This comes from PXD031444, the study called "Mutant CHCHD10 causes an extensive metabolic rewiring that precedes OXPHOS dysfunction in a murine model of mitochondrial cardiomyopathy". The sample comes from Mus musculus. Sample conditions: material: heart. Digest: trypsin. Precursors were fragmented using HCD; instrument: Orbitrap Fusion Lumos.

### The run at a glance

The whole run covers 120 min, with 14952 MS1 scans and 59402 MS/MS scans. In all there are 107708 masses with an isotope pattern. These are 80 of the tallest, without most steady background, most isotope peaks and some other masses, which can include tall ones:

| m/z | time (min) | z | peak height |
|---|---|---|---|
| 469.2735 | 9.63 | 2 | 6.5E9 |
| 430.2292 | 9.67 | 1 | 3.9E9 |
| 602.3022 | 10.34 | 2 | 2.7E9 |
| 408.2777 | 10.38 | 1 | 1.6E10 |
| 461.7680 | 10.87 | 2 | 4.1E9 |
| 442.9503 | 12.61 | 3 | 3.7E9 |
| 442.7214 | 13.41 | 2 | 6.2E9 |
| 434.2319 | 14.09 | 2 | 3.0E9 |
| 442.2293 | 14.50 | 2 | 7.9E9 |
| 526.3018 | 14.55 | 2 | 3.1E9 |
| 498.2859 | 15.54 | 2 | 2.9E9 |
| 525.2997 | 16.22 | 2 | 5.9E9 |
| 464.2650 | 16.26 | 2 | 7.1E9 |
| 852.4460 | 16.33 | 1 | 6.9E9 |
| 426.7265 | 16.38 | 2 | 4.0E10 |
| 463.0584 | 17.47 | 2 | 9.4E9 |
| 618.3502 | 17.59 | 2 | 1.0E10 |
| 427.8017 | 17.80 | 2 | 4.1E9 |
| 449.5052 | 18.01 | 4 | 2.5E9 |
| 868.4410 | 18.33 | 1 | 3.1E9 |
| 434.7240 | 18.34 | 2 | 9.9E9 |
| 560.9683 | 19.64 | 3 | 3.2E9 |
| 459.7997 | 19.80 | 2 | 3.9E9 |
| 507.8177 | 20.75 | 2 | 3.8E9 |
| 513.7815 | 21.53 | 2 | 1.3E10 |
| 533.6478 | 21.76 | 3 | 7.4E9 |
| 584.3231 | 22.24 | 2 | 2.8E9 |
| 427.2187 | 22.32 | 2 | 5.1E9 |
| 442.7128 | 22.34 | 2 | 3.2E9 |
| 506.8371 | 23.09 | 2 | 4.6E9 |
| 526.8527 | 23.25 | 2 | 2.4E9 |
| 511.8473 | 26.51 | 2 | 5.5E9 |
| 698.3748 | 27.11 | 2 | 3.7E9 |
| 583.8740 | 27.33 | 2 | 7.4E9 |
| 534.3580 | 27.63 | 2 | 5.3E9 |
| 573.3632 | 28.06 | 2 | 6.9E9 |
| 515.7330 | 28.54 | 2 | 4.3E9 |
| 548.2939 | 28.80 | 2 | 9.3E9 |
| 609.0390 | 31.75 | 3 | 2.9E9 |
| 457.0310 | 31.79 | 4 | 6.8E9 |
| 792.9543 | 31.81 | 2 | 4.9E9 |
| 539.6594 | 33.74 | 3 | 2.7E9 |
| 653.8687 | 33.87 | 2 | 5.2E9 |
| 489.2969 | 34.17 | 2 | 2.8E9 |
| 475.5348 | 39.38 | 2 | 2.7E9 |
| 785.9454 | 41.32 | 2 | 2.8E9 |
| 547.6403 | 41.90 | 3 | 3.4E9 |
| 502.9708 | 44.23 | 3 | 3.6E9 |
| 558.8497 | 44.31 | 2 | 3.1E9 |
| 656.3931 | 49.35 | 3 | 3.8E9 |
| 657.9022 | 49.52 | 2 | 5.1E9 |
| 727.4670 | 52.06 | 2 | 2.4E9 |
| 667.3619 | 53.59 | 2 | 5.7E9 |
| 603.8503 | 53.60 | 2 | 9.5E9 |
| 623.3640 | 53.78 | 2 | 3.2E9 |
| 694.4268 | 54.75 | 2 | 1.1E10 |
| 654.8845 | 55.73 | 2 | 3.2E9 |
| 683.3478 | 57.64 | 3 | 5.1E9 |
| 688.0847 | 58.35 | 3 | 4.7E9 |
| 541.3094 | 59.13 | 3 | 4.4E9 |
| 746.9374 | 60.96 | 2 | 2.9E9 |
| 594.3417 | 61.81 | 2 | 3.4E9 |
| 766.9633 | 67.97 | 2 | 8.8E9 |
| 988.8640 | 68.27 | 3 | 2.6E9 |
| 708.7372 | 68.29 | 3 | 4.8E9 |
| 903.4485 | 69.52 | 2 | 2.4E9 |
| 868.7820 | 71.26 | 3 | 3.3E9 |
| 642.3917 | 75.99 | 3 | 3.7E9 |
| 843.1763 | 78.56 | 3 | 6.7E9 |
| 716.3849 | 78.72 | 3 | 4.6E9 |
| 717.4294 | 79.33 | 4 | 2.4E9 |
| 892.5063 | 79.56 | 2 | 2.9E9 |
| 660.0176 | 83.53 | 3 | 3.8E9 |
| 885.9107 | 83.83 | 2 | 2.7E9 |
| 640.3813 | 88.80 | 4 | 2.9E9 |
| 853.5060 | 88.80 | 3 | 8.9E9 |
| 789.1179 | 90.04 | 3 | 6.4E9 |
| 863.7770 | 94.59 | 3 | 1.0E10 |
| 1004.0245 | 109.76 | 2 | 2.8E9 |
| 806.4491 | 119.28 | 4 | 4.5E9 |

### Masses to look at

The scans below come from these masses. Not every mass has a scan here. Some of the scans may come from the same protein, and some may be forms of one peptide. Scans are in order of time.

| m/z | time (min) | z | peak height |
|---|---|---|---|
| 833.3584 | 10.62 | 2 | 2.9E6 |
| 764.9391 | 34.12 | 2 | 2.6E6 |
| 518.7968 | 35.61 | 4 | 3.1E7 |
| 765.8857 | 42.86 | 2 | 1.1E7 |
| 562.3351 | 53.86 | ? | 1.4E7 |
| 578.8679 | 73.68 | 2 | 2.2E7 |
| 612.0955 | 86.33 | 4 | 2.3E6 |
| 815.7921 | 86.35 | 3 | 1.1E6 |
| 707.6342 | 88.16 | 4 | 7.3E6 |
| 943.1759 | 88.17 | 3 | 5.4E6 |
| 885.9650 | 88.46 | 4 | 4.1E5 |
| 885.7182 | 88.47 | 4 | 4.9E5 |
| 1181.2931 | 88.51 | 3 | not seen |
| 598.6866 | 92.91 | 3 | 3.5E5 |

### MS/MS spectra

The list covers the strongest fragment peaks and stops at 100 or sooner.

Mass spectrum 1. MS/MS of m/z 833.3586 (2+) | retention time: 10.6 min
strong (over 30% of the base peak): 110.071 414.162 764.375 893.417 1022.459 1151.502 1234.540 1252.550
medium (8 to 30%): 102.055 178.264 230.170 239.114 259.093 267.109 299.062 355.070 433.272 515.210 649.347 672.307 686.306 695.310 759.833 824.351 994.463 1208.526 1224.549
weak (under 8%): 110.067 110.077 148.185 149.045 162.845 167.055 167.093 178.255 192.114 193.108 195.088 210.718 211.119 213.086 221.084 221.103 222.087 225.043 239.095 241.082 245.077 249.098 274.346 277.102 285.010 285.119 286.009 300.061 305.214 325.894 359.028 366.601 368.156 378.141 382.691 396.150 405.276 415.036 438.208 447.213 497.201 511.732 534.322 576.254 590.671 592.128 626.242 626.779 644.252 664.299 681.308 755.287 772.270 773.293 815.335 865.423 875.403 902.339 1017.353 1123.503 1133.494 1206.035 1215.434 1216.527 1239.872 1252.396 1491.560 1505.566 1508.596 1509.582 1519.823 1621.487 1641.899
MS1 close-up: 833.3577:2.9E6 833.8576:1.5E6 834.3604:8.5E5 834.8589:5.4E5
Fragment annotation:
y2: 277.102
y3: 414.162
y4: 515.210
y5: 644.252
y6: 773.293
y7: 902.339
b1: 433.272
b2: 534.322
b3: 649.347
b4: 764.375
b5: 893.417
b6: 1022.459
b7: 1151.502
b8: 1252.550
b9 2+: 695.310
b10 2+: 759.833
y2-H2O: 259.093
y3-H2O: 396.150
y4-H2O: 497.201
y5-H2O: 626.242
y6-H2O: 755.287
y6-H2O 2+: 378.141
y10-H2O: 1215.434
b5-H2O: 875.403
b7-H2O: 1133.494
b8-H2O: 1234.540
b9-H2O 2+: 686.306
a1: 405.276
a5: 865.423
a6: 994.463
a7: 1123.503
a8: 1224.549
parent-H2O 2+: 824.351
int(TH-CO): 211.119
int(TH-H2O): 221.103
int(TH): 239.114
int(DE): 245.077
int(HE-H2O): 249.098
int(HE): 267.109
int(ETH): 368.156
immonium E: 102.055
immonium H: 110.071
cleaved tag: 305.214
Plausible peptides: {"[+304.2071]-QTDDEEETHEE": "99%"}
From: KxDL motif-containing protein 1 (Kxd1, Q80XH1)

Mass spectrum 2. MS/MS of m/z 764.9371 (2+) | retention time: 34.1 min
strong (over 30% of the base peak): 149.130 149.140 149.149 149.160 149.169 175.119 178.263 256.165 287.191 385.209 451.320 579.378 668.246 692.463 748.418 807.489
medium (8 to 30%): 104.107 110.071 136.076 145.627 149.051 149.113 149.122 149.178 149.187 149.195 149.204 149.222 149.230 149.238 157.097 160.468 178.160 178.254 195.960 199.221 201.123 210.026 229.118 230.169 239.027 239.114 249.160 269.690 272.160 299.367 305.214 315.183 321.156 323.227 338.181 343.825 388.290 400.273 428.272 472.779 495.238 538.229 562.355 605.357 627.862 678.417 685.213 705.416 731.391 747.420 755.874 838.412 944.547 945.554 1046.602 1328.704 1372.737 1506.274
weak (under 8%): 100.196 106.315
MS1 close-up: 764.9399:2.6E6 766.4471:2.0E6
Fragment annotation:
y1: 451.320
y2: 579.378
y3: 692.463
y4: 807.489
y5: 944.547
y5 2+: 472.779
b2: 157.097
b3: 256.165
b4: 385.209
y2-NH3: 562.355
int(VTH): 338.181
immonium H: 110.071
cleaved tag: 305.214
Plausible peptides: {"GVVEVTHDLQK[+304.2071]": "99%"}
From: Serpin H1 (Serpinh1, P19324)

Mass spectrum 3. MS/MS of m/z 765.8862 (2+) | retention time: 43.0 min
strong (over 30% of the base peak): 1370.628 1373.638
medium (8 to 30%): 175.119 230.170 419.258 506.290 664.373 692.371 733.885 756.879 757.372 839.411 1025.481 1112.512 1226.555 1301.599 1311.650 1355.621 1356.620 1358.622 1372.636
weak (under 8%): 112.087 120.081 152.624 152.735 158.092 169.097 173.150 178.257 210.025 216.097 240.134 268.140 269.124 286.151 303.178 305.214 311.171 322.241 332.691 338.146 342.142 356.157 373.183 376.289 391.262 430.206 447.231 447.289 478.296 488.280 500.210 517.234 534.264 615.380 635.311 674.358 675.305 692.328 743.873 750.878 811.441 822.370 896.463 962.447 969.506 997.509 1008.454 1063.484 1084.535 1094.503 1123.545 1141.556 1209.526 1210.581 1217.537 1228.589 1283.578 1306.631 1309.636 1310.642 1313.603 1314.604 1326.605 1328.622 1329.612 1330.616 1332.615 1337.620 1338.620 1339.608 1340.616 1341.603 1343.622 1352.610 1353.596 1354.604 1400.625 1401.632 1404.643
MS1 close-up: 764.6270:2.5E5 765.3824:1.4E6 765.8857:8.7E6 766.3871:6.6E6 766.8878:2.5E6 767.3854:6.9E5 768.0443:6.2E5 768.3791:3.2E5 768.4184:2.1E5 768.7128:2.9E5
Fragment annotation:
y1: 175.119
y2: 303.178
y4: 447.231
y5: 534.264
y6: 635.311
y7: 692.328
y9: 1025.481
y10: 1112.512
b1: 419.258
b2: 506.290
b3: 692.371
b5: 896.463
b6: 997.509
b7: 1084.535
b8: 1141.556
b9: 1228.589
y1-NH3: 158.092
y2-NH3: 286.151
y3-NH3: 373.183
y4-NH3: 430.206
y5-NH3: 517.234
y7-NH3: 675.305
y8-NH3: 822.370
y9-NH3: 1008.454
y10-H2O: 1094.503
b2-H2O: 488.280
b3-H2O: 674.358
b8-H2O: 1123.545
b9-H2O: 1210.581
a1: 391.262
a2: 478.296
a3: 664.373
a6: 969.506
parent-H2O 2+: 756.879
parent-NH3 2+: 757.372
immonium R-NH3: 112.087
immonium F: 120.081
cleaved tag: 305.214
Plausible peptides: {"[+304.2071]-NSWFGTSGSQR": "99%"}
From: Serine protease HTRA2, mitochondrial (Htra2, Q9JIY5)

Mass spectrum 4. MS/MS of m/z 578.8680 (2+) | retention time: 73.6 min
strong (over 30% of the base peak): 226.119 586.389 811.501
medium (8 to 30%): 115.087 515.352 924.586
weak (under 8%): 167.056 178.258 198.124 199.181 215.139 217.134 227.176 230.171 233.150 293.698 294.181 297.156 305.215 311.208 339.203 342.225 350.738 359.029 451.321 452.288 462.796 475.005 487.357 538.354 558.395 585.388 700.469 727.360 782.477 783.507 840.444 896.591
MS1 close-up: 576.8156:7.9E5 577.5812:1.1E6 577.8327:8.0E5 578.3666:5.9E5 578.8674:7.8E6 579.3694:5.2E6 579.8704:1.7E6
Fragment annotation: no assignments
Plausible peptides: unassigned

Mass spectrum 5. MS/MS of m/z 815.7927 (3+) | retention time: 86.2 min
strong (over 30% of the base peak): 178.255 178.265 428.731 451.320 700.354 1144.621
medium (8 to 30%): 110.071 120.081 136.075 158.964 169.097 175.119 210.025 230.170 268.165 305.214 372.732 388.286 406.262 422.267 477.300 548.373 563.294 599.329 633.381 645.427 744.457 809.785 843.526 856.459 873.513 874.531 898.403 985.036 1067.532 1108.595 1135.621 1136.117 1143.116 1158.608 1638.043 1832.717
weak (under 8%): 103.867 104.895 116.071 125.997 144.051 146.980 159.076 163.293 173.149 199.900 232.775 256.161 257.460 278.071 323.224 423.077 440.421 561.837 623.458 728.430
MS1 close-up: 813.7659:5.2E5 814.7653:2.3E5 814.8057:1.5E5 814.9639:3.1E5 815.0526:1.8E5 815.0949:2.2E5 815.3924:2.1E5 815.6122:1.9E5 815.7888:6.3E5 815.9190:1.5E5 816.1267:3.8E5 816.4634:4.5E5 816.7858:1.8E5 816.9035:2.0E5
Fragment annotation:
y1: 175.119
y5: 563.294
y6: 700.354
y7: 856.459
y7 2+: 428.731
y10 2+: 599.329
y17 2+: 985.036
b1: 406.262
b2: 477.300
b5: 744.457
b6: 843.526
b13 2+: 873.513
b18 2+: 1136.117
y9-NH3: 1067.532
parent-H2O 3+: 809.785
int(PAV): 268.165
immonium H: 110.071
immonium F: 120.081
immonium Y: 136.075
cleaved tag: 305.214
Plausible peptides: {"[+304.2071]-TAPAVVYIEILDRHPFSGR": "99%"}
From: Serine protease HTRA2, mitochondrial (Htra2, Q9JIY5)

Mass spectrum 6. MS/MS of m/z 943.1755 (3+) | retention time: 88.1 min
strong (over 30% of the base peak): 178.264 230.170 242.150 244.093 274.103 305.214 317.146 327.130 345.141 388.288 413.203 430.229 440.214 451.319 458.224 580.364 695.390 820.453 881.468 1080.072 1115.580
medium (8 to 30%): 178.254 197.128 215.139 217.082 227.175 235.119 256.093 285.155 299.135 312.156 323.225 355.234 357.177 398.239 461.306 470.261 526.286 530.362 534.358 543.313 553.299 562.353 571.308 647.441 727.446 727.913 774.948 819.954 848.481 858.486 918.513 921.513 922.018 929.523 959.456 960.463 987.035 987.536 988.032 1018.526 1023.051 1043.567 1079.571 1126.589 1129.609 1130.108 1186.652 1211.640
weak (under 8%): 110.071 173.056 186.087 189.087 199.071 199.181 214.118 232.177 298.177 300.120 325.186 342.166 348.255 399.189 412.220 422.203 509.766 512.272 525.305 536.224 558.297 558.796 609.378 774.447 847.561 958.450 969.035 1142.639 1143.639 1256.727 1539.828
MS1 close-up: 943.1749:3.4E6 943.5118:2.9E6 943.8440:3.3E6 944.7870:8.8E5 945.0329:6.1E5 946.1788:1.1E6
Fragment annotation:
y1: 451.319
y2: 580.364
y3: 695.390
y4: 881.468
y5: 1018.526
y5 2+: 509.766
y6: 1115.580
y6 2+: 558.297
y7 2+: 774.447
y9 2+: 921.513
y10 2+: 987.035
y12 2+: 1079.571
b2: 217.082
b3: 274.103
b4: 345.141
b5: 458.224
b6: 571.308
y2-H2O: 562.353
b2-H2O: 199.071
b3-H2O: 256.093
b4-H2O: 327.130
b5-H2O: 440.214
b6-H2O: 553.299
a2: 189.087
a4: 317.146
a5: 430.229
a6: 543.313
int(DG): 173.056
int(NA): 186.087
int(LL-CO): 199.181
int(VN): 214.118
int(LL): 227.175
int(PH): 235.119
int(GAL): 242.150
int(DGA): 244.093
int(VNA): 285.155
int(GALL): 355.234
int(DGAL): 357.177
int(LVNA): 398.239
int(K[+304.2071]P): 530.362
int(PHWD): 536.224
int(FFK[+304.2071]): 727.446
int(MFFK[+304.2071]): 858.486
immonium H: 110.071
cleaved tag: 305.214
y6 2+ M+1: 558.796
y7 2+ M+1: 774.948
y9 2+ M+1: 922.018
y10 2+ M+1: 987.536
y10 2+ M+2: 988.032
Plausible peptides: {"TDGALLVNAMFFK[+304.2071]PHWDEK[+304.2071]": "99%"}
From: Serpin H1 (Serpinh1, P19324)

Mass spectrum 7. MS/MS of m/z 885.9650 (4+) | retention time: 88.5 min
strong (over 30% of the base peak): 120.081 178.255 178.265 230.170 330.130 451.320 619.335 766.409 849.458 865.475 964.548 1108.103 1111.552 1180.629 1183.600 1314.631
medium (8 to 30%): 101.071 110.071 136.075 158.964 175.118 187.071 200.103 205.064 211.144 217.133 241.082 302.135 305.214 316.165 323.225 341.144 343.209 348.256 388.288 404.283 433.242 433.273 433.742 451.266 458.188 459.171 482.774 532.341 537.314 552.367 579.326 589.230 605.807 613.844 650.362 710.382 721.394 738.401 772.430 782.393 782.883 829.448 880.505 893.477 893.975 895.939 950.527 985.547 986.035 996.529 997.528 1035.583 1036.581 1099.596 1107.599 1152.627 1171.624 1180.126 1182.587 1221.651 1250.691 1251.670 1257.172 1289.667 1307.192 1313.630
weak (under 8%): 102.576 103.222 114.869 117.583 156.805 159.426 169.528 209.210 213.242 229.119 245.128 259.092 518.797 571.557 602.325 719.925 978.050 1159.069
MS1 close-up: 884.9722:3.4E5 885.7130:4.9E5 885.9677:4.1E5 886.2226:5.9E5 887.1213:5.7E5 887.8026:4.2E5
Fragment annotation:
y1: 175.118
y3: 343.209
y15 2+: 772.430
y16 2+: 829.448
y17 2+: 893.975
y18 2+: 950.527
y19 2+: 986.035
y21 2+: 1108.103
y23 2+: 1180.126
b1: 433.273
b3: 619.335
b4: 766.409
b5: 865.475
b6: 964.548
b7: 1035.583
y21-NH3 2+: 1099.596
y23-NH3 2+: 1171.624
int(PFA): 316.165
immonium Q: 101.071
immonium F: 120.081
cleaved tag: 305.214
y23 2+ M+1: 1180.629
Plausible peptides: {"[+304.2071]-QGEFVVAM[+15.9949]GSPFALQ[+0.9840]NTITSGIVSSAQRPAR": "60%", "[+304.2071]-QGEFVVAM[+15.9949]GSPFALQN[+0.9840]TITSGIVSSAQRPAR": "35%"}
Positional isomers that this scan does not fully resolve.
From: Serine protease HTRA2, mitochondrial (Htra2, Q9JIY5)

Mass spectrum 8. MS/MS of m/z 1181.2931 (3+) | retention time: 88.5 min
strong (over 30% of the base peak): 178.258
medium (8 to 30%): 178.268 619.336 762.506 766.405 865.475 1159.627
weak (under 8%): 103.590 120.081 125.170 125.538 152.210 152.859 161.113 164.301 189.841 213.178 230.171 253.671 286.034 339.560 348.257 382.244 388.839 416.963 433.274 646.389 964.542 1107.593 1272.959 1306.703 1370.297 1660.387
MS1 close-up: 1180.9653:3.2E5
Fragment annotation:
y21 2+: 1107.593
b1: 433.274
b3: 619.336
b4: 766.405
b5: 865.475
b6: 964.542
immonium F: 120.081
Plausible peptides: {"[+304.2071]-QGEFVVAM[+15.9949]GSPFALQNTITSGIVSSAQRPAR with an M+2 precursor": "55%", "another sequence or form": "45%"}
From: Serine protease HTRA2, mitochondrial (Htra2, Q9JIY5), if the peptide is right

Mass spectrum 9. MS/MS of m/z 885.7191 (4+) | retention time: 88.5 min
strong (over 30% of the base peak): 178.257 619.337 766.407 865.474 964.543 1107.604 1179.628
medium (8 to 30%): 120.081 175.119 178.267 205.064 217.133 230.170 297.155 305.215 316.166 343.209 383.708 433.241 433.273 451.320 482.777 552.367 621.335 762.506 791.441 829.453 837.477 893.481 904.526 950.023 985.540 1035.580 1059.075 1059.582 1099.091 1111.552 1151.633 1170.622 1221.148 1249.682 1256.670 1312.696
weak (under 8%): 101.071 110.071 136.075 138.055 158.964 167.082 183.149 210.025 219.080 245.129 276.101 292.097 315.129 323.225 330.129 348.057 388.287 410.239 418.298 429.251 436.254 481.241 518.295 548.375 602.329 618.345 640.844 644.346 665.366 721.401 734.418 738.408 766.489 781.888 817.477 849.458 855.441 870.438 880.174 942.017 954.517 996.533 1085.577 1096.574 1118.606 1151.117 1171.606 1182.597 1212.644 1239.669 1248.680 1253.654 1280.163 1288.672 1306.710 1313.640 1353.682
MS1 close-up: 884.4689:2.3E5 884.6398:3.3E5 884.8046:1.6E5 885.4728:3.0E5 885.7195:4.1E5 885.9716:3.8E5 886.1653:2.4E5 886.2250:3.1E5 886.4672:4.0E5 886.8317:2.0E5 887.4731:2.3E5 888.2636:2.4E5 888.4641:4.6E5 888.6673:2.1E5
Fragment annotation:
y1: 175.119
y3: 343.209
y13 2+: 665.366
y16 2+: 829.453
y17 2+: 893.481
y18 2+: 950.023
y19 2+: 985.540
y20 2+: 1059.075
y21 2+: 1107.604
y22 2+: 1151.117
y23 2+: 1179.628
y25 2+: 1288.672
b1: 433.273
b3: 619.337
b4: 766.407
b5: 865.474
b6: 964.543
b7: 1035.580
y8-NH3: 855.441
y9-NH3: 954.517
y13-NH3: 1312.696
y21-NH3 2+: 1099.091
y23-H2O 2+: 1170.622
y25-CH4SO 2+: 1256.670
y25-NH3 2+: 1280.163
a4: 738.408
a5: 837.477
int(M[+15.9949]G): 205.064
int(PF-CO): 217.133
int(AM[+15.9949]): 219.080
int(PF): 245.129
int(AM[+15.9949]G): 276.101
int(M[+15.9949]GS): 292.097
int(PFA): 316.166
int(PFAL): 429.251
immonium Q: 101.071
immonium F: 120.081
cleaved tag: 305.215
y20 2+ M+1: 1059.582
Plausible peptides: {"[+304.2071]-QGEFVVAM[+15.9949]GSPFALQNTITSGIVSSAQRPAR": "99%"}
From: Serine protease HTRA2, mitochondrial (Htra2, Q9JIY5)

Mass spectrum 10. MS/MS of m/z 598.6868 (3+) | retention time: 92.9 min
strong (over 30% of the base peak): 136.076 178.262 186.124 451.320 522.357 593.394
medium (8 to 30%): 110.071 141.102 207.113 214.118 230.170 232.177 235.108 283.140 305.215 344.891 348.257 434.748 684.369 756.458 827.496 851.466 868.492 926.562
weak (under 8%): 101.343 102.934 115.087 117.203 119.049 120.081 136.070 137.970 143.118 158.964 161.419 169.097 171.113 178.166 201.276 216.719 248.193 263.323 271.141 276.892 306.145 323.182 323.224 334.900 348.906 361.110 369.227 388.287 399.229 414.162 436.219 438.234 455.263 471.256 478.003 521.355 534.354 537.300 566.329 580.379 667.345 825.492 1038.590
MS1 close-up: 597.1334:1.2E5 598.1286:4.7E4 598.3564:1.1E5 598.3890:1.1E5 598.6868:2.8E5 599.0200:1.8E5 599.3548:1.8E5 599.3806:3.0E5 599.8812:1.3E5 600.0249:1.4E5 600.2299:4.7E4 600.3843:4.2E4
Fragment annotation:
y1: 451.320
y2: 522.357
y3: 593.394
y4: 756.458
y5: 827.496
y6: 926.562
b2: 214.118
b5: 471.256
b7: 684.369
b9: 868.492
b11: 1038.590
b3-H2O: 283.140
b7-NH3: 667.345
b9-NH3: 851.466
a2: 186.124
int(LG-CO): 143.118
int(LG): 171.113
int(AY-CO): 207.113
int(AY): 235.108
int(GNV): 271.141
int(AYA): 306.145
immonium Y: 136.076
cleaved tag: 305.215
Plausible peptides: {"NVSLGNVLAVAYAAK[+304.2071]": "99%"}
From: Dipeptidyl peptidase 3 (Dpp3, Q99KK7)

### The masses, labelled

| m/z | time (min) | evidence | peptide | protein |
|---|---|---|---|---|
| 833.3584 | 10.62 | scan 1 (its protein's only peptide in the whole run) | [+304.2071]-QTDDEEETHEE | Kxd1 (rests on one peptide) |
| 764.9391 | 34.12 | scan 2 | GVVEVTHDLQK[+304.2071] | Serpinh1 |
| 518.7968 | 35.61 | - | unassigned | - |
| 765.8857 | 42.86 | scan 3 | [+304.2071]-NSWFGTSGSQR | Htra2 |
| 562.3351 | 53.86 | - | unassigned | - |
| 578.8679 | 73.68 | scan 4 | unassigned | - |
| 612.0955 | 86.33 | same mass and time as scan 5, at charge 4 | [+304.2071]-TAPAVVYIEILDRHPFSGR | Htra2 |
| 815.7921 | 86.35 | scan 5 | [+304.2071]-TAPAVVYIEILDRHPFSGR | Htra2 |
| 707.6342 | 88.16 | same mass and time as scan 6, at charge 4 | TDGALLVNAMFFK[+304.2071]PHWDEK[+304.2071] | Serpinh1 |
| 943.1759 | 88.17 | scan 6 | TDGALLVNAMFFK[+304.2071]PHWDEK[+304.2071] | Serpinh1 |
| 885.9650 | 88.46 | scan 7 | [+304.2071]-QGEFVVAM[+15.9949]GSPFALQ[+0.9840]NTITSGIVSSAQRPAR (site uncertain) | Htra2 |
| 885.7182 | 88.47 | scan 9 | [+304.2071]-QGEFVVAM[+15.9949]GSPFALQNTITSGIVSSAQRPAR | Htra2 |
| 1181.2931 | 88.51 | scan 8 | [+304.2071]-QGEFVVAM[+15.9949]GSPFALQNTITSGIVSSAQRPAR with an M+2 precursor (uncertain) | Htra2, if the peptide is right |
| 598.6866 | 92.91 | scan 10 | NVSLGNVLAVAYAAK[+304.2071] | Dpp3 |

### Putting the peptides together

- Scans 2 and 6: 2 peptides of Serpin H1 (Serpinh1, P19324). These scans cover residues 194-212 and 308-318 of its 417 residues.
- Scans 3, 5, 7 and 9: 3 peptides of Serine protease HTRA2, mitochondrial (Htra2, Q9JIY5). These scans cover residues 157-175, 253-283 and 349-359 of its 458 residues. Scan 8 may belong here too.